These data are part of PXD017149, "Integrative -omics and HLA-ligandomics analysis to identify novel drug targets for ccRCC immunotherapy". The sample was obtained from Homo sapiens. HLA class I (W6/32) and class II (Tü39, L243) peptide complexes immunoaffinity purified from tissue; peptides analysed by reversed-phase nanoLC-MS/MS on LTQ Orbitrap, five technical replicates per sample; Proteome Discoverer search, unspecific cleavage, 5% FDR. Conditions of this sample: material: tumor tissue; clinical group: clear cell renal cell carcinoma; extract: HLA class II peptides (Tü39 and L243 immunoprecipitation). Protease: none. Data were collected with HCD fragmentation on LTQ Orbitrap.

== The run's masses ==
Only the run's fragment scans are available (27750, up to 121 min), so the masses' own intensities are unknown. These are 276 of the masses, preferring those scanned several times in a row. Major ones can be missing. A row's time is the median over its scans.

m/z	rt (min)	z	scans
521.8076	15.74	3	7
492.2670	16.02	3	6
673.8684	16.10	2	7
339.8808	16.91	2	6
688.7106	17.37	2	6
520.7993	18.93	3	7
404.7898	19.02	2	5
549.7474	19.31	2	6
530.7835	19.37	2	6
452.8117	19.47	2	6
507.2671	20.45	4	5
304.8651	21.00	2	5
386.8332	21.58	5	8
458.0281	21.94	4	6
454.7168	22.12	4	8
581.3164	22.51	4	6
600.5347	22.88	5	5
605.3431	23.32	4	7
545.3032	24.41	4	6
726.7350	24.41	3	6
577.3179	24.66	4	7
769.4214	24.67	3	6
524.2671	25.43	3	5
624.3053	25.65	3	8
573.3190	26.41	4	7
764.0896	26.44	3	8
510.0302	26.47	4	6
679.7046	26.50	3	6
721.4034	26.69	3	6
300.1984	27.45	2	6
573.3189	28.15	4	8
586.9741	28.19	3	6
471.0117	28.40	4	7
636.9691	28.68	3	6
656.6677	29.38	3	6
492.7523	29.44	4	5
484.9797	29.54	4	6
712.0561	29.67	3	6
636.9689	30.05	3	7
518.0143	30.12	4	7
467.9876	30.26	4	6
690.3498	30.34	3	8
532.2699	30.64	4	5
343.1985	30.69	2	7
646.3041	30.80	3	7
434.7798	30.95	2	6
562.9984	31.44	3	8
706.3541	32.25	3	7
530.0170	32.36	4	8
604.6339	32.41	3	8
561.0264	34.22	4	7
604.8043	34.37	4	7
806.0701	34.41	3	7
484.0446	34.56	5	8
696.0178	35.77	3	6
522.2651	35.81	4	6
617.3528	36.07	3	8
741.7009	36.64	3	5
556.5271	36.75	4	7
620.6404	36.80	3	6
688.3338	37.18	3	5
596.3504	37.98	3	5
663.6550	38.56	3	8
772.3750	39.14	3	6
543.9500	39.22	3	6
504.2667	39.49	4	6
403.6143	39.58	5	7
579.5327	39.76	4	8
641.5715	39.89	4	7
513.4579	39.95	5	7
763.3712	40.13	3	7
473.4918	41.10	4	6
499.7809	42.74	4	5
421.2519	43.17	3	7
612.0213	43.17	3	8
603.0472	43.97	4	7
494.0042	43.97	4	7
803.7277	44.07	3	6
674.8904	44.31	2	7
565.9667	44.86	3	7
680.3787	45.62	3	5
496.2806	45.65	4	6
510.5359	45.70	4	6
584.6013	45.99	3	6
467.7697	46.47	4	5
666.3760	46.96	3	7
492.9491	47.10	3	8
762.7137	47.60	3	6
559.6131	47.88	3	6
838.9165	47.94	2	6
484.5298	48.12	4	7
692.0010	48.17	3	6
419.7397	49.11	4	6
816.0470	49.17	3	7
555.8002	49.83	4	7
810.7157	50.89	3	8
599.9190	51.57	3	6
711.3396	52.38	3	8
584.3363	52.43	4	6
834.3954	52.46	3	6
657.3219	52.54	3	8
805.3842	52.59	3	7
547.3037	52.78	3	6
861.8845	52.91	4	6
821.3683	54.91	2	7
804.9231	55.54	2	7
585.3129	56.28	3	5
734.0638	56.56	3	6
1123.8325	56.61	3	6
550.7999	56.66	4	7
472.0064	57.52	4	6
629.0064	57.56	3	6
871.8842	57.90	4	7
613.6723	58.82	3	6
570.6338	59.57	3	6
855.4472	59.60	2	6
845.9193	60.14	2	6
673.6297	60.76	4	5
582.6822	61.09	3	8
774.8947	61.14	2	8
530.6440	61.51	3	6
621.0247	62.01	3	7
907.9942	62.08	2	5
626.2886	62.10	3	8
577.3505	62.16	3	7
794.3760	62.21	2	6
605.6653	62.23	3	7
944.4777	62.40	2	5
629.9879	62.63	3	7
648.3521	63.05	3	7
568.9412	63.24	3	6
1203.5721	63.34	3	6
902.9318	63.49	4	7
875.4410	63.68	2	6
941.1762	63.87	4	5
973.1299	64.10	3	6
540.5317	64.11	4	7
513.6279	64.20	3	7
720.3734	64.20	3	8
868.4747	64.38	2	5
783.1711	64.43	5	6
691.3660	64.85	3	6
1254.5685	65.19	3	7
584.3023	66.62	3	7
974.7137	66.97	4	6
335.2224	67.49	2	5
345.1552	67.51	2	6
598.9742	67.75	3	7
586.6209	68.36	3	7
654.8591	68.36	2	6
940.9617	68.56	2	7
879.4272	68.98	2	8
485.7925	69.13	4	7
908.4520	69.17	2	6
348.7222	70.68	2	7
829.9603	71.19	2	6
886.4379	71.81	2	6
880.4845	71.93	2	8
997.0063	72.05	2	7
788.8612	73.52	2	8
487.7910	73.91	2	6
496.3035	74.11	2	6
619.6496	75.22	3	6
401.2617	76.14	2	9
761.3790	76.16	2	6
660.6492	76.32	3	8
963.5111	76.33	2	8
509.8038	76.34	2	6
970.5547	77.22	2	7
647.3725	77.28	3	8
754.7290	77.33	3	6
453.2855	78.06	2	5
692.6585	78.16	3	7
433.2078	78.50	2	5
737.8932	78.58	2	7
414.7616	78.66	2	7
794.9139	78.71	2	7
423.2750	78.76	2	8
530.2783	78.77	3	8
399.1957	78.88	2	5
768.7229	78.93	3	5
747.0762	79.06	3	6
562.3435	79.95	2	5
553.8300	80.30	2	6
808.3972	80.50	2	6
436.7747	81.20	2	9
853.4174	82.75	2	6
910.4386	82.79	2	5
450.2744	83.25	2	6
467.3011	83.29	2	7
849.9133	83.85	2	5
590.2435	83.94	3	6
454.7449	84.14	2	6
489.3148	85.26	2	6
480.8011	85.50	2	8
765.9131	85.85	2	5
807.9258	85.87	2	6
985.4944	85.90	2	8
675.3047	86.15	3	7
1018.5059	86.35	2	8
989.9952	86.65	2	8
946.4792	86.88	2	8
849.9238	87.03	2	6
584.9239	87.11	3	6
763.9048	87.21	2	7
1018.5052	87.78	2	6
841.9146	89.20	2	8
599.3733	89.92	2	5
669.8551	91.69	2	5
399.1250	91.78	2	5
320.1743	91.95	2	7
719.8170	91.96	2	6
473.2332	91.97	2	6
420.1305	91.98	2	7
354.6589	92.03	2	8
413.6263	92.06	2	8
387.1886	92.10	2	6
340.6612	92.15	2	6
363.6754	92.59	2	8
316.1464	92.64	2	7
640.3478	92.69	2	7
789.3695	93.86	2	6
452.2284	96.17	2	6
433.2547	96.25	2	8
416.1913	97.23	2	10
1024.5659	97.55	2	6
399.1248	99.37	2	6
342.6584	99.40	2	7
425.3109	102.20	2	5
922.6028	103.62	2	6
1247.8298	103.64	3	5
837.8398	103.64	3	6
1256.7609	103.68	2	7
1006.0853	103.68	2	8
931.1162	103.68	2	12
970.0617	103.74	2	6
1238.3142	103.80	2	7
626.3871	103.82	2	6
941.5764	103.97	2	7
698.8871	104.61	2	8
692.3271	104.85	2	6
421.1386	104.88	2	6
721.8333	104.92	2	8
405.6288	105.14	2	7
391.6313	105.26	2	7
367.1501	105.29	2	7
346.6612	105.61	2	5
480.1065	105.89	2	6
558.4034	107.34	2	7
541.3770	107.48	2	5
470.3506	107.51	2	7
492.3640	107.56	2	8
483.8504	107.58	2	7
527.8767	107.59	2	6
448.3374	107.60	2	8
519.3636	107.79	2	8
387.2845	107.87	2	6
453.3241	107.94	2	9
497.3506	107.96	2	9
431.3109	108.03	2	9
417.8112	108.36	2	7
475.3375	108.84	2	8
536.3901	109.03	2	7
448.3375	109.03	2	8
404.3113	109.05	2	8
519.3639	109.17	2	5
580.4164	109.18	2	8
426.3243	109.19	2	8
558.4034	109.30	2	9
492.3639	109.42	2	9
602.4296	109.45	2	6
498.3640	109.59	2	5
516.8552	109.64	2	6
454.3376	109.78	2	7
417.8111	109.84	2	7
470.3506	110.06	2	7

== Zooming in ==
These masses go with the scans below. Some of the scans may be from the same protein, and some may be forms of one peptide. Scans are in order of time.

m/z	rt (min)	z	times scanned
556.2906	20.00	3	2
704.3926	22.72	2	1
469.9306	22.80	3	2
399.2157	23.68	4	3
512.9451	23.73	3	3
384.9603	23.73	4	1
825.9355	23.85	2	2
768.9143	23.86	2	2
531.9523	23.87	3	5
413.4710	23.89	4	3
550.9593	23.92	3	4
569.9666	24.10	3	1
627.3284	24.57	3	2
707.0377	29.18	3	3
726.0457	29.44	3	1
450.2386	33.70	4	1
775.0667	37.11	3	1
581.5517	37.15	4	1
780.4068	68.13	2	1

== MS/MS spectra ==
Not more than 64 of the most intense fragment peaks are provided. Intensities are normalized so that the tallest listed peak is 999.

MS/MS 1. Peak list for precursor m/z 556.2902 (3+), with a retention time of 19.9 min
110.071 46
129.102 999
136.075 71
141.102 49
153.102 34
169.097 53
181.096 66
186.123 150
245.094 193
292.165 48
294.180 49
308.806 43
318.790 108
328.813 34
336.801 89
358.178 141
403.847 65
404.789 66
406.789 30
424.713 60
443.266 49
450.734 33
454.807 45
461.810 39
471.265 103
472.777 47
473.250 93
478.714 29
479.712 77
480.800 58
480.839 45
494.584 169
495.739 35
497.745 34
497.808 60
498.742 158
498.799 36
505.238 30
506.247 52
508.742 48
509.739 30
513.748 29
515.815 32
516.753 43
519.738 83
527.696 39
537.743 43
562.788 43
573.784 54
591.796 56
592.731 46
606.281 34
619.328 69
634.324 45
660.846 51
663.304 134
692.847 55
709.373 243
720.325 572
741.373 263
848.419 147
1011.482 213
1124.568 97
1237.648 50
Interpretation: GKPM[Oxidation]IIYKGGTSREGG
Assignment confidence: 99%
Competing matches: none found
Source protein: Gelsolin (GSN, P06396)
Fragment assignments:
- 505.24: y_5
- 606.28: y_6 +T
- 663.30: y_7 +G
- 720.33: y_8 +G
- 848.42: y_9 +K
- 424.71: y_9^2+
- 1011.48: y_10 +Y
- 506.25: y_10^2+
- 1124.57: y_11 +I
- 562.79: y_11^2+
- 1237.65: y_12 +I
- 619.33: y_12^2+
- 692.85: y_13^2+ +M[Oxidation]
- 741.37: y_14^2+ +P
- 494.58: y_14^3+
- 186.12: b_2 +GK
- 660.85: y_13-CH4SO^2+
- 709.37: y_14-CH4SO^2+
- 169.10: b_2-NH3
- 358.18: PM[Oxidation]I internal
- 471.27: PM[Oxidation]II internal
- 634.32: PM[Oxidation]IIY internal
- 136.08: imm Y

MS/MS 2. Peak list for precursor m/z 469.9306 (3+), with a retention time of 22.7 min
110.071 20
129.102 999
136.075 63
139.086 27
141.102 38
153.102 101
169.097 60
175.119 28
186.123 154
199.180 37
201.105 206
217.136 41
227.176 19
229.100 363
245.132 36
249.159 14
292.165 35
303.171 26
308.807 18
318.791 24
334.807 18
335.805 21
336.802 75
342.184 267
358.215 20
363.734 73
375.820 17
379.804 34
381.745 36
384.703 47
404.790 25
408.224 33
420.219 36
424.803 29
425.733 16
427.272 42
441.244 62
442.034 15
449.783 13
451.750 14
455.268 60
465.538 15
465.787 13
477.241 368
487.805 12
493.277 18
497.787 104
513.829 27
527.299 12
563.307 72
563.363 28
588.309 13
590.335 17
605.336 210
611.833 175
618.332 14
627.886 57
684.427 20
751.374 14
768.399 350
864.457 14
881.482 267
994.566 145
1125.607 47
Against scan 1, this peptide measures about 259.08 Da lighter. Shared peaks include that scan's b_2. Shifted by that mass, divided by the ion's charge: that scan's y_13^2+ to 563.31 (y_10^2+ here), y_14^2+ to 611.83 (y_11^2+ here), y_14^3+ to 408.22 (y_11^3+ here).
Interpretation: GKPMIIYKGGTSR
Assignment confidence: 99%
Competing matches: none found
Source protein: Gelsolin (GSN, P06396)
Fragment assignments:
- 175.12: y_1 +R
- 420.22: y_4 +GTS
- 477.24: y_5 +G
- 605.34: y_6 +K
- 303.17: y_6^2+
- 768.40: y_7 +Y
- 384.70: y_7^2+
- 881.48: y_8 +I
- 441.24: y_8^2+
- 994.57: y_9 +I
- 497.79: y_9^2+
- 1125.61: y_10 +M
- 563.31: y_10^2+
- 611.83: y_11^2+ +P
- 408.22: y_11^3+
- 186.12: b_2 +GK
- 527.30: b_5 +PMI
- 588.31: y_6-NH3
- 751.37: y_7-NH3
- 864.46: y_8-NH3
- 169.10: b_2-NH3
- 199.18: II-CO internal
- 201.11: PM-CO internal
- 217.14: MI-CO internal
- 227.18: II internal
- 229.10: PM internal
- 245.13: MI internal
- 292.17: YK internal
- 342.18: PMI internal
- 358.22: MII internal
- 455.27: PMII internal
- 618.33: PMIIY internal
- 136.08: imm Y

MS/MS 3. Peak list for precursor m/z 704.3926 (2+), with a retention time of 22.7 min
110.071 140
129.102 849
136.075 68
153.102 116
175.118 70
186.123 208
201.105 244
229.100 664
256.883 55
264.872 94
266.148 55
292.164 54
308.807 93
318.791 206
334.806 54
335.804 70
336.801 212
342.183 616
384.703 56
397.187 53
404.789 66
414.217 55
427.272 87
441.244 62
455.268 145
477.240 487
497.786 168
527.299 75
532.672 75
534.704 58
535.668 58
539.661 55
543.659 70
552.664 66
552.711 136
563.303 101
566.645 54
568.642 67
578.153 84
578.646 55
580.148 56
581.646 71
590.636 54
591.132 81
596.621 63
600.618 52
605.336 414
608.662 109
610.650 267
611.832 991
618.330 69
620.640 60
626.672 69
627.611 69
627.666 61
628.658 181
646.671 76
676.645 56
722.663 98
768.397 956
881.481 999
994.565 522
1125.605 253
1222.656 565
Same neutral mass as scan 2, at another charge and at about the same time. The peaks in common include that scan's y_7^2+, y_8, y_8^2+, y_9, y_9^2+, y_10, y_10^2+ and y_11^2+.
Interpretation: GKPMIIYKGGTSR
Assignment confidence: 99%
Competing matches: none found
Source protein: Gelsolin (GSN, P06396)
Fragment assignments:
- 175.12: y_1 +R
- 477.24: y_5
- 605.34: y_6 +K
- 768.40: y_7 +Y
- 384.70: y_7^2+
- 881.48: y_8 +I
- 441.24: y_8^2+
- 994.57: y_9 +I
- 497.79: y_9^2+
- 1125.61: y_10 +M
- 563.30: y_10^2+
- 1222.66: y_11 +P
- 611.83: y_11^2+
- 186.12: b_2 +GK
- 414.22: b_4 +PM
- 527.30: b_5 +I
- 266.15: b_3-NH3
- 397.19: b_4-NH3
- 201.11: PM-CO internal
- 229.10: PM internal
- 292.16: YK internal
- 342.18: PMI internal
- 455.27: PMII internal
- 618.33: PMIIY internal
- 136.08: imm Y

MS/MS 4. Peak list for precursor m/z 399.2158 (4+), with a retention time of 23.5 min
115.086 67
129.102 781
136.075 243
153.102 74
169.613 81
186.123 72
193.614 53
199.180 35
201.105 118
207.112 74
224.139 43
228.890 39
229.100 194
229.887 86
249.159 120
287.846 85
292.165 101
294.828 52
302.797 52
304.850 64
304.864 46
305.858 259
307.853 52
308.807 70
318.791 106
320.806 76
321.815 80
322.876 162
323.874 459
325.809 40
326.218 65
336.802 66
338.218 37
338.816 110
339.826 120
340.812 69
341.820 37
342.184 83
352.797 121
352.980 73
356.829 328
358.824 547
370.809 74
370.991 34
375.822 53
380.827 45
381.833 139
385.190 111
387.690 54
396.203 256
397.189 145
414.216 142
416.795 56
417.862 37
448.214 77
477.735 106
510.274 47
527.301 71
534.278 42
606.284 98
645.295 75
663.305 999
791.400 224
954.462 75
Compared with scan 3, the neutral mass is about 186.06 Da heavier. Shared peaks include scan 3's b_2, b_4 and b_5. Moved by the same mass, divided by the ion's charge: scan 3's y_5 to 663.31 (y_7 here), y_6 to 791.40 (y_8 here), y_7 to 954.46 (y_9 here), y_7^2+ to 477.74 (y_9^2+ here), y_8^2+ to 534.28 (y_10^2+ here).
Interpretation: GKPMIIYKGGTSREG
Assignment confidence: 99%
Competing matches: none found
Source protein: Gelsolin (GSN, P06396)
Fragment assignments:
- 448.21: y_4
- 606.28: y_6 +GT
- 663.31: y_7 +G
- 791.40: y_8 +K
- 396.20: y_8^2+
- 954.46: y_9 +Y
- 477.74: y_9^2+
- 534.28: y_10^2+ +I
- 186.12: b_2 +GK
- 414.22: b_4 +PM
- 527.30: b_5 +I
- 645.30: y_7-H2O
- 387.69: y_8-NH3^2+
- 397.19: b_4-NH3
- 510.27: b_5-NH3
- 342.18: PMI internal
- 136.08: imm Y

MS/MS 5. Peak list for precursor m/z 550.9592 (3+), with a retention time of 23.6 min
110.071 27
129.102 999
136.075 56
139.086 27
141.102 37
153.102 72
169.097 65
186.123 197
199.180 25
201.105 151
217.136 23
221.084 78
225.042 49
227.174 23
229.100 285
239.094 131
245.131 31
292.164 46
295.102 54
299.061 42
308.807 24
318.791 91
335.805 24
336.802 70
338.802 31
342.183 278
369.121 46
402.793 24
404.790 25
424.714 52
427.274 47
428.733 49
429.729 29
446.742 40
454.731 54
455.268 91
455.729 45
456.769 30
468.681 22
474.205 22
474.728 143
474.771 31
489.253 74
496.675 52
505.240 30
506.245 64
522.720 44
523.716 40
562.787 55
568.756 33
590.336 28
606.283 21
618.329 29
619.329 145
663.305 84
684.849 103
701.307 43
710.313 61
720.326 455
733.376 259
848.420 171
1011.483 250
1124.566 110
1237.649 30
Compared with scan 1, the neutral mass is about 15.99 Da lighter. The peaks in common include that scan's y_9, y_9^2+, y_10, y_10^2+, y_11, y_11^2+, y_12 and y_12^2+. Shifted by that mass, divided by the ion's charge: scan 1's y_13^2+ to 684.85, y_14^2+ to 733.38, y_14^3+ to 489.25.
Interpretation: GKPMIIYKGGTSREGG
Assignment confidence: 99%
Competing matches: none found
Source protein: Gelsolin (GSN, P06396)
Fragment assignments:
- 505.24: y_5
- 606.28: y_6 +T
- 663.31: y_7 +G
- 720.33: y_8 +G
- 848.42: y_9 +K
- 424.71: y_9^2+
- 1011.48: y_10 +Y
- 506.25: y_10^2+
- 1124.57: y_11 +I
- 562.79: y_11^2+
- 1237.65: y_12 +I
- 619.33: y_12^2+
- 684.85: y_13^2+ +M
- 733.38: y_14^2+ +P
- 489.25: y_14^3+
- 186.12: b_2 +GK
- 169.10: b_2-NH3
- 342.18: PMI internal
- 455.27: PMII internal
- 618.33: PMIIY internal
- 136.08: imm Y

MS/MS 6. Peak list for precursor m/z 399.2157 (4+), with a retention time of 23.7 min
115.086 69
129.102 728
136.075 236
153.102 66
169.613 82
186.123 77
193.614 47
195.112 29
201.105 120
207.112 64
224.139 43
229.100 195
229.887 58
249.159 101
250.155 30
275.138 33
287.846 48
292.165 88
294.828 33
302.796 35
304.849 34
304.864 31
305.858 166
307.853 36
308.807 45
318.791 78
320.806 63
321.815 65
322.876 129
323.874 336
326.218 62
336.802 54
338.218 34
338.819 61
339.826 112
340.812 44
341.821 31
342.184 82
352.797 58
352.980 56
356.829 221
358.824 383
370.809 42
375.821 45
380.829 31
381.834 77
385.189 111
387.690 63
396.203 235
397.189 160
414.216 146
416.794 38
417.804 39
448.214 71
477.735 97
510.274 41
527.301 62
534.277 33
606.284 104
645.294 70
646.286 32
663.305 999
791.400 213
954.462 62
The same precursor as scan 4 and at about the same time. Recurring here: that scan's y_4, y_6, y_7, y_8, y_8^2+, y_9, y_9^2+ and y_10^2+.
Interpretation: GKPMIIYKGGTSREG
Assignment confidence: 99%
Competing matches: none found
Source protein: Gelsolin (GSN, P06396)
Fragment assignments:
- 448.21: y_4
- 275.14: y_5^2+ +T
- 606.28: y_6 +G
- 663.31: y_7 +G
- 791.40: y_8 +K
- 396.20: y_8^2+
- 954.46: y_9 +Y
- 477.74: y_9^2+
- 534.28: y_10^2+ +I
- 186.12: b_2 +GK
- 414.22: b_4 +PM
- 527.30: b_5 +I
- 645.29: y_7-H2O
- 387.69: y_8-NH3^2+
- 397.19: b_4-NH3
- 510.27: b_5-NH3
- 342.18: PMI internal
- 136.08: imm Y

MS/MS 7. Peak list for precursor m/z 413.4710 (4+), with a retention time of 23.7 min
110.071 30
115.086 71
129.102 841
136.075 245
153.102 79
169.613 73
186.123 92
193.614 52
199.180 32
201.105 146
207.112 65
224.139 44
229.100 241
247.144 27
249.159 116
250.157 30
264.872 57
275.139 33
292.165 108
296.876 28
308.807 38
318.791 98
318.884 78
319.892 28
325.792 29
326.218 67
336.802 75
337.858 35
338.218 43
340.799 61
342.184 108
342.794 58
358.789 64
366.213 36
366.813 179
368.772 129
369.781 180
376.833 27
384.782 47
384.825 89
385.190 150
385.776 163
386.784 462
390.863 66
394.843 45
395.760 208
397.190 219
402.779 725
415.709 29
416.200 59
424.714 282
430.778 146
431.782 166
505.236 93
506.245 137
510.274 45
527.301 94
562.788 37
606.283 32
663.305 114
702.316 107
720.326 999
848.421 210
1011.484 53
The same neutral mass as scan 5, at another charge and at about the same time. Recurring here: that scan's y_6, y_7, y_8, y_9, y_9^2+, y_10, y_10^2+ and y_11^2+.
Interpretation: GKPMIIYKGGTSREGG
Assignment confidence: 98%
Competing matches: none found
Source protein: Gelsolin (GSN, P06396)
Fragment assignments:
- 505.24: y_5
- 606.28: y_6 +T
- 663.31: y_7 +G
- 720.33: y_8 +G
- 848.42: y_9 +K
- 424.71: y_9^2+
- 1011.48: y_10 +Y
- 506.25: y_10^2+
- 562.79: y_11^2+ +I
- 186.12: b_2 +GK
- 527.30: b_5 +PMI
- 702.32: y_8-H2O
- 415.71: y_9-H2O^2+
- 416.20: y_9-NH3^2+
- 397.19: b_4-NH3
- 510.27: b_5-NH3
- 342.18: PMI internal
- 136.08: imm Y

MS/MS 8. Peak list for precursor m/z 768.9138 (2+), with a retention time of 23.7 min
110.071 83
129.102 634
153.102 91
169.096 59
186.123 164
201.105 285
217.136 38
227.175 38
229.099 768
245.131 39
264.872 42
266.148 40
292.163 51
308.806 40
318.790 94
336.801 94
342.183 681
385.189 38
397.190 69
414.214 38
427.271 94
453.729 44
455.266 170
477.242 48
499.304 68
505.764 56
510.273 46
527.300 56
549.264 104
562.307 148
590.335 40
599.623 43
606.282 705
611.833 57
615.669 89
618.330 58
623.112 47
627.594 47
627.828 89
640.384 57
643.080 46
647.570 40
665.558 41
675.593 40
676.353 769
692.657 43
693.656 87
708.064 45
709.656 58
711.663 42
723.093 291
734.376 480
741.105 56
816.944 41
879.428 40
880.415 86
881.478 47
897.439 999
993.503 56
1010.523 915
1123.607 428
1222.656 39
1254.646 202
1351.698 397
Compared with scan 6, the neutral mass is about 57.02 Da lighter. The peaks in common include that scan's b_2, b_4 and b_5. Shifted by that mass, divided by the ion's charge: scan 6's y_6 to 549.26 (y_5 here), y_7 to 606.28 (y_6 here), y_8 to 734.38 (y_7 here), y_9 to 897.44 (y_8 here), y_10^2+ to 505.76 (y_9^2+ here).
Interpretation: GKPMIIYKGGTSRE
Assignment confidence: 99%
Competing matches: none found
Source protein: Gelsolin (GSN, P06396)
Fragment assignments:
- 549.26: y_5
- 606.28: y_6 +G
- 734.38: y_7 +K
- 897.44: y_8 +Y
- 1010.52: y_9 +I
- 505.76: y_9^2+
- 1123.61: y_10 +I
- 562.31: y_10^2+
- 1254.65: y_11 +M
- 627.83: y_11^2+
- 1351.70: y_12 +P
- 676.35: y_12^2+
- 186.12: b_2 +GK
- 414.21: b_4 +PM
- 527.30: b_5 +I
- 640.38: b_6 +I
- 879.43: y_8-H2O
- 880.42: y_8-NH3
- 993.50: y_9-NH3
- 169.10: b_2-NH3
- 266.15: b_3-NH3
- 397.19: b_4-NH3
- 510.27: b_5-NH3
- 499.30: a_5
- 201.11: PM-CO internal
- 217.14: MI-CO internal
- 227.18: II internal
- 229.10: PM internal
- 245.13: MI internal
- 292.16: YK internal
- 342.18: PMI internal
- 455.27: PMII internal
- 618.33: PMIIY internal

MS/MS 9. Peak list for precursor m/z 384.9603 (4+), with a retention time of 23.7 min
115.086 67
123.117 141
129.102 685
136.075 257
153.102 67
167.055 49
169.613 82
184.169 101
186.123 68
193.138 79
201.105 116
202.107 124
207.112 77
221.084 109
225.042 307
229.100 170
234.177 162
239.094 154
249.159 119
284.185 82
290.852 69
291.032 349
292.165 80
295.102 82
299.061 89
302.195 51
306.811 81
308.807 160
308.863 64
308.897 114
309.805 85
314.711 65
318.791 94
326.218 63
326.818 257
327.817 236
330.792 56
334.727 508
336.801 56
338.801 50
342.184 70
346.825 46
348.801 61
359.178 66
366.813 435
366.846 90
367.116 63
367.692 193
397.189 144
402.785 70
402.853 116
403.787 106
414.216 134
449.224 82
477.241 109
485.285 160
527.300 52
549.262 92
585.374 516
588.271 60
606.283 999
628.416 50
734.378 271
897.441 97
Same neutral mass as scan 8, at another charge and at about the same time. Shared peaks include that scan's b_2, b_4, b_5, y_5, y_6, y_7 and y_8.
Interpretation: GKPMIIYKGGTSRE
Assignment confidence: 99%
Competing matches: none found
Source protein: Gelsolin (GSN, P06396)
Fragment assignments:
- 549.26: y_5
- 606.28: y_6 +G
- 734.38: y_7 +K
- 367.69: y_7^2+
- 897.44: y_8 +Y
- 449.22: y_8^2+
- 186.12: b_2 +GK
- 414.22: b_4 +PM
- 527.30: b_5 +I
- 588.27: y_6-H2O
- 359.18: y_7-NH3^2+
- 397.19: b_4-NH3
- 342.18: PMI internal
- 136.08: imm Y

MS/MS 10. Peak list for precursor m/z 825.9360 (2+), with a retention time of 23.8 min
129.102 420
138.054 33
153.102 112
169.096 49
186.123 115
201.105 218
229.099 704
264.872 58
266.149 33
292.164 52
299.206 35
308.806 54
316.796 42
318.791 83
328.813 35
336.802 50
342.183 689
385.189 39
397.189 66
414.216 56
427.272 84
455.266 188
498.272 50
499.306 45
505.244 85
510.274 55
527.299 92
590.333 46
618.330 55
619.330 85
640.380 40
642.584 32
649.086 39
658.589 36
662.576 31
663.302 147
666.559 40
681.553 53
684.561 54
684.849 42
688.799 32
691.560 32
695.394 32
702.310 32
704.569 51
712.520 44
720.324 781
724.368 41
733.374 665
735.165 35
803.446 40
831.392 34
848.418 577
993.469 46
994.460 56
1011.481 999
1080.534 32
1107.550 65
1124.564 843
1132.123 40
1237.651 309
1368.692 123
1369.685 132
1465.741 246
Same neutral mass as scan 5, at another charge and at about the same time. The peaks in common include that scan's y_8, y_9, y_10, y_11, y_12, y_12^2+, y_13^2+ and y_14^2+.
Interpretation: GKPMIIYKGGTSREGG
Assignment confidence: 99%
Competing matches: none found
Source protein: Gelsolin (GSN, P06396)
Fragment assignments:
- 663.30: y_7
- 720.32: y_8 +G
- 848.42: y_9 +K
- 1011.48: y_10 +Y
- 1124.56: y_11 +I
- 1237.65: y_12 +I
- 619.33: y_12^2+
- 1368.69: y_13 +M
- 684.85: y_13^2+
- 1465.74: y_14 +P
- 733.37: y_14^2+
- 186.12: b_2 +GK
- 414.22: b_4 +PM
- 527.30: b_5 +I
- 640.38: b_6 +I
- 803.45: b_7 +Y
- 702.31: y_8-H2O
- 831.39: y_9-NH3
- 993.47: y_10-H2O
- 994.46: y_10-NH3
- 724.37: y_14-H2O^2+
- 169.10: b_2-NH3
- 266.15: b_3-NH3
- 397.19: b_4-NH3
- 510.27: b_5-NH3
- 499.31: a_5
- 201.11: PM-CO internal
- 229.10: PM internal
- 292.16: YK internal
- 342.18: PMI internal
- 455.27: PMII internal
- 618.33: PMIIY internal
- 1369.69: y_13 iso1

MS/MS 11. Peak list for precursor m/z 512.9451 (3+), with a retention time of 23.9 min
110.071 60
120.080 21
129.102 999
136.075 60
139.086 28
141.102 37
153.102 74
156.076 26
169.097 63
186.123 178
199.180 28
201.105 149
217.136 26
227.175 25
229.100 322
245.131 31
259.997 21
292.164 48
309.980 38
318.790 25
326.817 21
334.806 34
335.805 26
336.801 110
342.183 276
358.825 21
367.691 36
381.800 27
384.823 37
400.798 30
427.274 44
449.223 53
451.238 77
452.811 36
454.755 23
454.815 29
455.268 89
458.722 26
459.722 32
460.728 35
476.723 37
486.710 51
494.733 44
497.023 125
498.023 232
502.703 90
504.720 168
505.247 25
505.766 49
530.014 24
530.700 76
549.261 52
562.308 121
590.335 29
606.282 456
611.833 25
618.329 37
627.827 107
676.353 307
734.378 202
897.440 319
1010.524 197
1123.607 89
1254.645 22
Same neutral mass as scan 8, at another charge and at about the same time. Shared peaks include that scan's y_8, y_9, y_9^2+, y_10, y_10^2+, y_11, y_11^2+ and y_12^2+.
Interpretation: GKPMIIYKGGTSRE
Assignment confidence: 99%
Competing matches: none found
Source protein: Gelsolin (GSN, P06396)
Fragment assignments:
- 549.26: y_5
- 606.28: y_6 +G
- 734.38: y_7 +K
- 367.69: y_7^2+
- 897.44: y_8 +Y
- 449.22: y_8^2+
- 1010.52: y_9 +I
- 505.77: y_9^2+
- 1123.61: y_10 +I
- 562.31: y_10^2+
- 1254.65: y_11 +M
- 627.83: y_11^2+
- 676.35: y_12^2+ +P
- 451.24: y_12^3+
- 186.12: b_2 +GK
- 169.10: b_2-NH3
- 342.18: PMI internal
- 455.27: PMII internal
- 618.33: PMIIY internal
- 136.08: imm Y

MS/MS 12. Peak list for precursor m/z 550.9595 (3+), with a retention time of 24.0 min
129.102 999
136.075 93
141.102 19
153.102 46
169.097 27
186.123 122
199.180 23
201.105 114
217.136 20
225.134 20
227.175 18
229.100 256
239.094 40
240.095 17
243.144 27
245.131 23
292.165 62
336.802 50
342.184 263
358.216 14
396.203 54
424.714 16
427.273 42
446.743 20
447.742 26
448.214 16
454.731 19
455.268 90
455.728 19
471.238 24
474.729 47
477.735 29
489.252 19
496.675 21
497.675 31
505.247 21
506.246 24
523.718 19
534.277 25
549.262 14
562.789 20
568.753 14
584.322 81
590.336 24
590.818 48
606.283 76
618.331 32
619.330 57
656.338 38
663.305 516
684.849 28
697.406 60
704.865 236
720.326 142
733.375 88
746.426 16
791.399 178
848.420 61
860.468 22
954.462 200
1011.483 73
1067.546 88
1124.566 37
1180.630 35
Compared with scan 4, the neutral mass is about 57.02 Da heavier. Recurring here: scan 4's y_4, y_6, y_7, y_8, y_8^2+, y_9, y_9^2+ and y_10^2+. Shifted by that mass: that scan's b_2 to 243.14 (b_3 here), b_4 to 471.24 (b_5 here), b_5 to 584.32 (b_6 here).
Interpretation: GGKPMIIYKGGTSREG
Assignment confidence: 85%
Competing matches: GKGPMIIYKGGTSREG - 15%
Source protein: Gelsolin (GSN, P06396)
Fragment assignments under the best match:
- 448.21: y_4
- 549.26: y_5 +T
- 606.28: y_6 +G
- 663.31: y_7 +G
- 791.40: y_8 +K
- 396.20: y_8^2+
- 954.46: y_9 +Y
- 477.74: y_9^2+
- 1067.55: y_10 +I
- 534.28: y_10^2+
- 1180.63: y_11 +I
- 590.82: y_11^2+
- 656.34: y_12^2+ +M
- 704.87: y_13^2+ +P
- 243.14: b_3 +GGK
- 471.24: b_5 +PM
- 584.32: b_6 +I
- 697.41: b_7 +I
- 860.47: b_8 +Y
- 225.13: b_3-H2O
- 342.18: PMI internal
- 358.22: MII internal
- 455.27: PMII internal
- 618.33: PMIIY internal
- 746.43: PMIIYK internal
- 136.08: imm Y

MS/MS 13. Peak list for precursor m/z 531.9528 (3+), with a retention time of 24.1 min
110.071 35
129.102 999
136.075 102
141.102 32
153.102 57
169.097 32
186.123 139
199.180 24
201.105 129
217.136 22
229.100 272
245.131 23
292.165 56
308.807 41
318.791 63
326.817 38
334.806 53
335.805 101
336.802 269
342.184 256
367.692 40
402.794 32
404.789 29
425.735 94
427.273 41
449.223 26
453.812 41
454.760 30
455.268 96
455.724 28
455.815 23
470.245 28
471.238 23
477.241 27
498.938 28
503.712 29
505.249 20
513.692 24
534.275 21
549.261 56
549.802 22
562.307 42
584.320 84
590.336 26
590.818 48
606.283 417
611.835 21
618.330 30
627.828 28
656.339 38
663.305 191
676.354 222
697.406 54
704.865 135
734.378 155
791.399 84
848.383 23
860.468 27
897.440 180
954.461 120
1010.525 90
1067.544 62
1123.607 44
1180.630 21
Compared with scan 12, the neutral mass is about 57.02 Da lighter. The peaks in common include that scan's b_5, b_6, b_7 and b_8. Moved by the same mass, divided by the ion's charge: that scan's y_6 to 549.26 (y_5 here), y_7 to 606.28 (y_6 here), y_8 to 734.38 (y_7 here), y_8^2+ to 367.69 (y_7^2+ here), y_9 to 897.44 (y_8 here).
Interpretation: GGKPMIIYKGGTSRE
Assignment confidence: 80%
Competing matches: GKGPMIIYKGGTSRE - 15%
Source protein: Gelsolin (GSN, P06396), if the peptide is right
Fragment assignments under the best match:
- 549.26: y_5
- 606.28: y_6 +G
- 734.38: y_7 +K
- 367.69: y_7^2+
- 897.44: y_8 +Y
- 449.22: y_8^2+
- 1010.53: y_9 +I
- 1123.61: y_10 +I
- 562.31: y_10^2+
- 627.83: y_11^2+ +M
- 676.35: y_12^2+ +P
- 471.24: b_5
- 584.32: b_6 +I
- 697.41: b_7 +I
- 860.47: b_8 +Y
- 342.18: PMI internal
- 455.27: PMII internal
- 618.33: PMIIY internal
- 136.08: imm Y

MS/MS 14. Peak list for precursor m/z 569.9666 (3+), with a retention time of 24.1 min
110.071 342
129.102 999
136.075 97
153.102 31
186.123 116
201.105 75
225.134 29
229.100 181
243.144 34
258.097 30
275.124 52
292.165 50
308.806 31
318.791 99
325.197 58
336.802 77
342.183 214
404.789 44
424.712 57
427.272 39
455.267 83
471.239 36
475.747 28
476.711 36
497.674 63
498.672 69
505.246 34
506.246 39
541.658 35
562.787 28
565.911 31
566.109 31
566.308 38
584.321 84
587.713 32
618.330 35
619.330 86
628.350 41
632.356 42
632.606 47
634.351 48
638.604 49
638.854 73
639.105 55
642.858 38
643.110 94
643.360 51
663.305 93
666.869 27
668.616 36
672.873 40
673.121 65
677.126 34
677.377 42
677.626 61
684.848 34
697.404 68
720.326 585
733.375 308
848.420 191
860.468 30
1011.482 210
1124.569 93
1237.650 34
Against scan 10, the neutral mass is about 57.02 Da heavier. The peaks in common include scan 10's y_8, y_9, y_10, y_11, y_12, y_12^2+, y_13^2+ and y_14^2+. Moved by the same mass: that scan's b_2 to 243.14 (b_3 here), b_4 to 471.24 (b_5 here), b_5 to 584.32 (b_6 here), b_6 to 697.40 (b_7 here), b_7 to 860.47 (b_8 here).
Interpretation: GGKPMIIYKGGTSREGG
Assignment confidence: 99%
Competing matches: none found
Source protein: Gelsolin (GSN, P06396)
Fragment assignments:
- 663.31: y_7
- 720.33: y_8 +G
- 848.42: y_9 +K
- 424.71: y_9^2+
- 1011.48: y_10 +Y
- 506.25: y_10^2+
- 1124.57: y_11 +I
- 562.79: y_11^2+
- 1237.65: y_12 +I
- 619.33: y_12^2+
- 684.85: y_13^2+ +M
- 733.38: y_14^2+ +P
- 243.14: b_3 +GGK
- 471.24: b_5 +PM
- 584.32: b_6 +I
- 697.40: b_7 +I
- 860.47: b_8 +Y
- 225.13: b_3-H2O
- 566.31: b_6-H2O
- 342.18: PMI internal
- 455.27: PMII internal
- 618.33: PMIIY internal
- 136.08: imm Y

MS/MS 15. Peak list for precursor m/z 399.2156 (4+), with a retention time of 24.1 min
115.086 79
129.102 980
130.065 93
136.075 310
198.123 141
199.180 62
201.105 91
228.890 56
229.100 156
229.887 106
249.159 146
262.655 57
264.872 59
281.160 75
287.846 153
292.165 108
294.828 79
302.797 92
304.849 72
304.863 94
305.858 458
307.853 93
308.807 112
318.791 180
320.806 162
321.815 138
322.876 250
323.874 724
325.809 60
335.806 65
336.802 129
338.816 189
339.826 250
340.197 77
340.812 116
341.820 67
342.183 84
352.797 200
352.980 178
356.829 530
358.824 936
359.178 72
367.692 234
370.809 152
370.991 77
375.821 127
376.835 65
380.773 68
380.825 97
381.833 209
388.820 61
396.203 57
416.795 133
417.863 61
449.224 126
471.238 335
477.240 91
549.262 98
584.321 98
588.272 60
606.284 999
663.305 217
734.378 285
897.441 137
Relative to scan 11, this peptide measures about 57.02 Da heavier. Shared peaks include scan 11's y_5, y_6, y_7, y_7^2+, y_8 and y_8^2+.
Interpretation: GGKPMIIYKGGTSRE
Assignment confidence: 99%
Competing matches: none found
Source protein: Gelsolin (GSN, P06396)
Fragment assignments:
- 549.26: y_5
- 606.28: y_6 +G
- 734.38: y_7 +K
- 367.69: y_7^2+
- 897.44: y_8 +Y
- 449.22: y_8^2+
- 340.20: b_4
- 471.24: b_5 +M
- 584.32: b_6 +I
- 588.27: y_6-H2O
- 359.18: y_7-NH3^2+
- 342.18: PMI internal
- 136.08: imm Y

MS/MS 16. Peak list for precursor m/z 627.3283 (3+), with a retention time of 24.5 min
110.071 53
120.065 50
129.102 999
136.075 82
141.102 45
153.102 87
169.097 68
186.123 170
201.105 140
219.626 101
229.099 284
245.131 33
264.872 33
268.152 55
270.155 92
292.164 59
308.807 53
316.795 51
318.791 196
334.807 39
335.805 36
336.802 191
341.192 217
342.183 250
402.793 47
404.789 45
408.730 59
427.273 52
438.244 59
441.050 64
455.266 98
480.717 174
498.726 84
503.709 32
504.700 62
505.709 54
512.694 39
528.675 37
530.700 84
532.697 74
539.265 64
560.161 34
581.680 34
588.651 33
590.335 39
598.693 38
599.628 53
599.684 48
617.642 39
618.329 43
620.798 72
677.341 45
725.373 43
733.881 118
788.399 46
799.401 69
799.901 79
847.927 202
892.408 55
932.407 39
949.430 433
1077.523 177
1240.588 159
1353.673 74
Against scan 10, this peptide measures about 229.11 Da heavier. Shared peaks include scan 10's b_2. Moved by the same mass: that scan's y_7 to 892.41 (y_9 here), y_8 to 949.43 (y_10 here), y_9 to 1077.52 (y_11 here), y_10 to 1240.59 (y_12 here), y_11 to 1353.67 (y_13 here).
Interpretation: GKPMIIYKGGTSREGGQT
Assignment confidence: 99%
Competing matches: none found
Source protein: Gelsolin (GSN, P06396)
Fragment assignments:
- 120.07: y_1 +T
- 892.41: y_9
- 949.43: y_10 +G
- 1077.52: y_11 +K
- 539.27: y_11^2+
- 1240.59: y_12 +Y
- 620.80: y_12^2+
- 1353.67: y_13 +I
- 677.34: y_13^2+
- 733.88: y_14^2+ +I
- 799.40: y_15^2+ +M
- 847.93: y_16^2+ +P
- 186.12: b_2 +GK
- 932.41: y_10-NH3
- 725.37: y_14-NH3^2+
- 169.10: b_2-NH3
- 342.18: PMI internal
- 455.27: PMII internal
- 618.33: PMIIY internal
- 136.08: imm Y
- 799.90: y_15^2+ iso1

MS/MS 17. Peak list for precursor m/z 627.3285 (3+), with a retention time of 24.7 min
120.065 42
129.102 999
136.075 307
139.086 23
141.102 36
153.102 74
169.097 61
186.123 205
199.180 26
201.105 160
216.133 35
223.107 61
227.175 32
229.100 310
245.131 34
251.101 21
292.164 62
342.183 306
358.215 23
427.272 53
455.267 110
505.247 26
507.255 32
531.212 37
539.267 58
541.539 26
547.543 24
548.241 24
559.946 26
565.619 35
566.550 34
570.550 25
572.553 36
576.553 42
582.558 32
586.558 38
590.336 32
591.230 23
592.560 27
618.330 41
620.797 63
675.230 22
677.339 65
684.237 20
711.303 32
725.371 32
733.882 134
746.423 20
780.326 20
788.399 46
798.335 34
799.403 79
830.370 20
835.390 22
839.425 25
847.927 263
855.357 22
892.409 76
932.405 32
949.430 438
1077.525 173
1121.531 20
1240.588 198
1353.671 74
Same precursor as scan 16 and at about the same time. Shared peaks include scan 16's y_11^2+, y_12, y_12^2+, y_13, y_13^2+, y_14^2+, y_15^2+ and y_16^2+.
Interpretation: GKPMIIYKGGTSREGGQT
Assignment confidence: 99%
Competing matches: none found
Source protein: Gelsolin (GSN, P06396)
Fragment assignments:
- 120.07: y_1 +T
- 835.39: y_8
- 892.41: y_9 +G
- 949.43: y_10 +G
- 1077.53: y_11 +K
- 539.27: y_11^2+
- 1240.59: y_12 +Y
- 620.80: y_12^2+
- 1353.67: y_13 +I
- 677.34: y_13^2+
- 733.88: y_14^2+ +I
- 799.40: y_15^2+ +M
- 847.93: y_16^2+ +P
- 565.62: y_16^3+
- 186.12: b_2 +GK
- 932.41: y_10-NH3
- 725.37: y_14-NH3^2+
- 169.10: b_2-NH3
- 199.18: II-CO internal
- 201.11: PM-CO internal
- 227.18: II internal
- 229.10: PM internal
- 245.13: MI internal
- 292.16: YK internal
- 342.18: PMI internal
- 358.22: MII internal
- 455.27: PMII internal
- 618.33: PMIIY internal
- 746.42: PMIIYK internal
- 136.08: imm Y

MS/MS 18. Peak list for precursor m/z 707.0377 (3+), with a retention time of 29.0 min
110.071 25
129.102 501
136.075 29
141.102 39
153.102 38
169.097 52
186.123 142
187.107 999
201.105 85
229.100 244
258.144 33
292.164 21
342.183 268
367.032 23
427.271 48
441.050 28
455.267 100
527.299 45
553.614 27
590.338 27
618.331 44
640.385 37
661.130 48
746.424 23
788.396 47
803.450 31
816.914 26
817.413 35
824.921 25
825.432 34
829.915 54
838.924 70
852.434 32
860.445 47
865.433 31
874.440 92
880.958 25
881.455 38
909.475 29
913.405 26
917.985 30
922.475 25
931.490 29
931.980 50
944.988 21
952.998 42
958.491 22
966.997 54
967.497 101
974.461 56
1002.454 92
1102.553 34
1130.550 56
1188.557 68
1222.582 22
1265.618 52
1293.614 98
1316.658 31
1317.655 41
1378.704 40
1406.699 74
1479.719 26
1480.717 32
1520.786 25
Against scan 17, the neutral mass is about 239.13 Da heavier. Recurring here: scan 17's b_2. Shifted by that mass, divided by the ion's charge: scan 17's y_10 to 1188.56 (y_13 here), y_11 to 1316.66 (y_14 here), y_12 to 1479.72 (y_15 here), y_16^2+ to 967.50 (y_19^2+ here).
Interpretation: GKPMIIYKGGTSREGGQTAPA
Assignment confidence: 90%
Competing matches: none found
Source protein: Gelsolin (GSN, P06396)
Fragment assignments:
- 187.11: y_2 +PA
- 258.14: y_3 +A
- 1188.56: y_13
- 1316.66: y_14 +K
- 1479.72: y_15 +Y
- 967.50: y_19^2+
- 186.12: b_2 +GK
- 527.30: b_5 +PMI
- 640.39: b_6 +I
- 803.45: b_7 +Y
- 880.96: b_17^2+
- 931.49: b_18^2+ +T
- 967.00: b_19^2+ +A
- 788.40: y_16-NH3^2+
- 169.10: b_2-NH3
- 922.48: b_18-H2O^2+
- 958.49: b_19-NH3^2+
- 342.18: PMI internal
- 455.27: PMII internal
- 618.33: PMIIY internal
- 746.42: PMIIYK internal
- 136.08: imm Y
- 881.46: b_17^2+ iso1
- 1317.66: y_14 iso1
- 1480.72: y_15 iso1

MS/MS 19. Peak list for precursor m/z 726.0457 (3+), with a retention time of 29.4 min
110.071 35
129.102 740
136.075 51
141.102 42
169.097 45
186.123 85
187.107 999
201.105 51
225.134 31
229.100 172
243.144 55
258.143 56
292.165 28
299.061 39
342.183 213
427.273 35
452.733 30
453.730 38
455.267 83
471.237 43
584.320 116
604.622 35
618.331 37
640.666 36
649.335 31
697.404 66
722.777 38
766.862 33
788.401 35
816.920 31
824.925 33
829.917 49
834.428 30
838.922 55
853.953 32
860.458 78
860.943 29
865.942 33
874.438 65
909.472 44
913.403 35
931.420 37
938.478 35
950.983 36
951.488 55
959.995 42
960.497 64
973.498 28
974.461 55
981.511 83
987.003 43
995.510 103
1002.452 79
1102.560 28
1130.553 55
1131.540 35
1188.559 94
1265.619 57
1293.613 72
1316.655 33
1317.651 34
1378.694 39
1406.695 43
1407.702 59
Compared with scan 18, the neutral mass is about 57.02 Da heavier. The peaks in common include that scan's y_2, y_3, y_13 and y_14. Moved by the same mass, divided by the ion's charge: scan 18's b_2 to 243.14 (b_3 here), b_5 to 584.32 (b_6 here), b_6 to 697.40 (b_7 here), b_7 to 860.46 (b_8 here), b_17^2+ to 909.47 (b_18^2+ here).
Interpretation: GGKPMIIYKGGTSREGGQTAPA
Assignment confidence: 99%
Competing matches: none found
Source protein: Gelsolin (GSN, P06396)
Fragment assignments:
- 187.11: y_2 +PA
- 258.14: y_3 +A
- 1131.54: y_12
- 1188.56: y_13 +G
- 1316.66: y_14 +K
- 243.14: b_3 +GGK
- 471.24: b_5 +PM
- 584.32: b_6 +I
- 697.40: b_7 +I
- 860.46: b_8 +Y
- 816.92: b_16^2+
- 909.47: b_18^2+ +GQ
- 960.00: b_19^2+ +T
- 995.51: b_20^2+ +A
- 169.10: y_2-H2O
- 788.40: y_16-NH3^2+
- 225.13: b_3-H2O
- 950.98: b_19-H2O^2+
- 951.49: b_19-NH3^2+
- 987.00: b_20-NH3^2+
- 186.12: GK internal
- 201.11: PM-CO internal
- 229.10: PM internal
- 292.17: YK internal
- 342.18: PMI internal
- 455.27: PMII internal
- 618.33: PMIIY internal
- 136.08: imm Y
- 960.50: b_19^2+ iso1
- 1317.65: y_14 iso1

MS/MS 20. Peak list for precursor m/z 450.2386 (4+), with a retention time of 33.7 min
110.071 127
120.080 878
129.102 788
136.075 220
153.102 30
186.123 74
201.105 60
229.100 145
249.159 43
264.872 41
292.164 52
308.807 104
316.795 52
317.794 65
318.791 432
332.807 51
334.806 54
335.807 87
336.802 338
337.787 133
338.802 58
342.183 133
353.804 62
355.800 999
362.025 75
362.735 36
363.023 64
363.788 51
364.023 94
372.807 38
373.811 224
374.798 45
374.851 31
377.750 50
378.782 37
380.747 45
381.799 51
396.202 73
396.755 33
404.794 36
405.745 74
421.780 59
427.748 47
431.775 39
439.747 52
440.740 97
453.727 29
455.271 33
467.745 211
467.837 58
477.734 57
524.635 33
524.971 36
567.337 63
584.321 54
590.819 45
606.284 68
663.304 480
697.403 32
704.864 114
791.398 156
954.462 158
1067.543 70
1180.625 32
Relative to scan 12, this peptide measures about 147.07 Da heavier. Shared peaks include scan 12's y_8, y_8^2+, y_9, y_9^2+, y_10, y_11, y_11^2+ and y_13^2+.
Interpretation: FGGKPMIIYKGGTSREG
Assignment confidence: 90%
Competing matches: none found
Source protein: Gelsolin (GSN, P06396)
Fragment assignments:
- 606.28: y_6
- 663.30: y_7 +G
- 791.40: y_8 +K
- 396.20: y_8^2+
- 954.46: y_9 +Y
- 477.73: y_9^2+
- 1067.54: y_10 +I
- 1180.63: y_11 +I
- 590.82: y_11^2+
- 704.86: y_13^2+ +PM
- 342.18: PMI internal
- 455.27: PMII internal
- 120.08: imm F
- 136.08: imm Y

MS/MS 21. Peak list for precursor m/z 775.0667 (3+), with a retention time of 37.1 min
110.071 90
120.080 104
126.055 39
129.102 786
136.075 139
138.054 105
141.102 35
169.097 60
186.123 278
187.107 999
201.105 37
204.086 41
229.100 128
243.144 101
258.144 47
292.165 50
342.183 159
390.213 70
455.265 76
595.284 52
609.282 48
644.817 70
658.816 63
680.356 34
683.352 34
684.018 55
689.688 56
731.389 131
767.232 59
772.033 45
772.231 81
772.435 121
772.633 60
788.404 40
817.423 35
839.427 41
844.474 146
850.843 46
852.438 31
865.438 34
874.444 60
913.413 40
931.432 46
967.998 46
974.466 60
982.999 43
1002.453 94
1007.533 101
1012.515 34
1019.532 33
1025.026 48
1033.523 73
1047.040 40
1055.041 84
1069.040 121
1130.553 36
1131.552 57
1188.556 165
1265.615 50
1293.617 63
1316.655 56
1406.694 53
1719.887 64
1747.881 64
Relative to scan 19, this peptide measures about 147.06 Da heavier. The peaks in common include scan 19's y_2, y_3, y_13 and y_14. Moved by the same mass, divided by the ion's charge: that scan's b_3 to 390.21 (b_4 here), b_6 to 731.39 (b_7 here), b_7 to 844.47 (b_8 here), b_8 to 1007.53 (b_9 here), b_18^2+ to 983.00 (b_19^2+ here).
Interpretation: FGGKPMIIYKGGTSREGGQTAPA
Assignment confidence: 90%
Competing matches: none found
Source protein: Gelsolin (GSN, P06396)
Fragment assignments:
- 187.11: y_2 +PA
- 258.14: y_3 +A
- 1188.56: y_13
- 1316.66: y_14 +K
- 390.21: b_4
- 731.39: b_7 +PMI
- 844.47: b_8 +I
- 1007.53: b_9 +Y
- 983.00: b_19^2+
- 1033.52: b_20^2+ +T
- 1069.04: b_21^2+ +A
- 169.10: y_2-H2O
- 243.14: GGK internal
- 342.18: PMI internal
- 455.27: PMII internal
- 120.08: imm F
- 136.08: imm Y

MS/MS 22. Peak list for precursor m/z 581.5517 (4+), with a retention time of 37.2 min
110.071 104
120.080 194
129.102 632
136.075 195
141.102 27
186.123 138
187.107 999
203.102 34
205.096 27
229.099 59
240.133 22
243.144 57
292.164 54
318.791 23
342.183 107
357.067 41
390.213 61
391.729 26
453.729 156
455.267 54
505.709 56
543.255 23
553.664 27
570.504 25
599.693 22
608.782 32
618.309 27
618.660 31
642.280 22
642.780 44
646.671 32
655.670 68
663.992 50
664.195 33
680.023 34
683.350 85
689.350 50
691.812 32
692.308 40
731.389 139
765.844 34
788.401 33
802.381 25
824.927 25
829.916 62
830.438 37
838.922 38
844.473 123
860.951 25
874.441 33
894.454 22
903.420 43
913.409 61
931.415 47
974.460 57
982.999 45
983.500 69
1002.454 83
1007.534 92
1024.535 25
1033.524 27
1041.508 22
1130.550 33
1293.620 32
The same neutral mass as scan 21, in a different charge state and at about the same time. Shared peaks include scan 21's b_4, b_7, b_8, b_9, b_19^2+, b_20^2+ and y_2.
Interpretation: FGGKPMIIYKGGTSREGGQTAPA
Assignment confidence: 90%
Competing matches: none found
Source protein: Gelsolin (GSN, P06396)
Fragment assignments:
- 187.11: y_2 +PA
- 205.10: b_2 +FG
- 390.21: b_4 +GK
- 618.31: b_6 +PM
- 731.39: b_7 +I
- 844.47: b_8 +I
- 1007.53: b_9 +Y
- 983.00: b_19^2+
- 655.67: b_19^3+
- 1033.52: b_20^2+ +T
- 689.35: b_20^3+
- 240.13: y_3-H2O
- 186.12: GK internal
- 229.10: PM internal
- 243.14: GGK internal
- 292.16: YK internal
- 342.18: PMI internal
- 455.27: PMII internal
- 120.08: imm F
- 136.08: imm Y
- 983.50: b_19^2+ iso1

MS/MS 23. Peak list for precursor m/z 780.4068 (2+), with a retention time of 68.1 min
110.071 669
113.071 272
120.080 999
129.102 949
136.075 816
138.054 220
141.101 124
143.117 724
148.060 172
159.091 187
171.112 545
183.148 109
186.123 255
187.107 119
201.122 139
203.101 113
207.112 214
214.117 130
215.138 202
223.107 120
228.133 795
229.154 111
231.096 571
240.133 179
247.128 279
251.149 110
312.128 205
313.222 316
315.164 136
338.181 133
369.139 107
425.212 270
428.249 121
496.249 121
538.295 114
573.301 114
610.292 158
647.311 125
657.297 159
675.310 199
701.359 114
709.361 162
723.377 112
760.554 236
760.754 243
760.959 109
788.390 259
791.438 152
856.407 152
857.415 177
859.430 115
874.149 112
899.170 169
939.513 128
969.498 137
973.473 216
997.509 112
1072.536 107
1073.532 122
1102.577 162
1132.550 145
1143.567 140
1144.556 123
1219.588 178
Interpretation: GLGLSYLSSHIANVE
Assignment confidence: 99%
Competing matches: none found
Source protein: Gelsolin (GSN, P06396)
Fragment assignments:
- 148.06: y_1 +E
- 247.13: y_2 +V
- 856.41: y_8
- 969.50: y_9 +L
- 1132.55: y_10 +Y
- 1219.59: y_11 +S
- 610.29: y_11^2+
- 171.11: b_2 +GL
- 228.13: b_3 +G
- 428.25: b_5 +LS
- 573.30: b_6-H2O
- 997.51: b_10-H2O
- 143.12: a_2
- 312.13: SSH internal
- 338.18: SHI internal
- 425.21: LSSH internal
- 110.07: imm H
- 136.08: imm Y

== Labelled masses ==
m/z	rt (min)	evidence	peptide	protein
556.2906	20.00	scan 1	GKPM[Oxidation]IIYKGGTSREGG	GSN
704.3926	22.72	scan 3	GKPMIIYKGGTSR	GSN
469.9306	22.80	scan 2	GKPMIIYKGGTSR	GSN
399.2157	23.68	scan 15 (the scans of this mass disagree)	GGKPMIIYKGGTSRE	GSN
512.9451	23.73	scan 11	GKPMIIYKGGTSRE	GSN
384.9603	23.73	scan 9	GKPMIIYKGGTSRE	GSN
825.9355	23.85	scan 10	GKPMIIYKGGTSREGG	GSN
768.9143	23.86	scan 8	GKPMIIYKGGTSRE	GSN
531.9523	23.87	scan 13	GGKPMIIYKGGTSRE (uncertain)	GSN, if the peptide is right
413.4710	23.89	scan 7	GKPMIIYKGGTSREGG	GSN
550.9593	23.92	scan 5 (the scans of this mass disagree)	GKPMIIYKGGTSREGG	GSN
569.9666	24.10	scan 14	GGKPMIIYKGGTSREGG	GSN
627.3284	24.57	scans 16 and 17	GKPMIIYKGGTSREGGQT	GSN
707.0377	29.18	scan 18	GKPMIIYKGGTSREGGQTAPA	GSN
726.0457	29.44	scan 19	GGKPMIIYKGGTSREGGQTAPA	GSN
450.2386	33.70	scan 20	FGGKPMIIYKGGTSREG	GSN
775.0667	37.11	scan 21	FGGKPMIIYKGGTSREGGQTAPA	GSN
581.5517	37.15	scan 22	FGGKPMIIYKGGTSREGGQTAPA	GSN
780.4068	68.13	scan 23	GLGLSYLSSHIANVE	GSN

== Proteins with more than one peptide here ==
- Scans 1, 2, 3, 4, 5, 6, 7, 8, 9, 10, 11, 12, 14, 15, 16, 17, 18, 19, 20, 21, 22 and 23: 13 peptides of Gelsolin (GSN, P06396). These scans cover residues 404-418 and 539-561 of its 782 residues. Scan 13 may belong here too.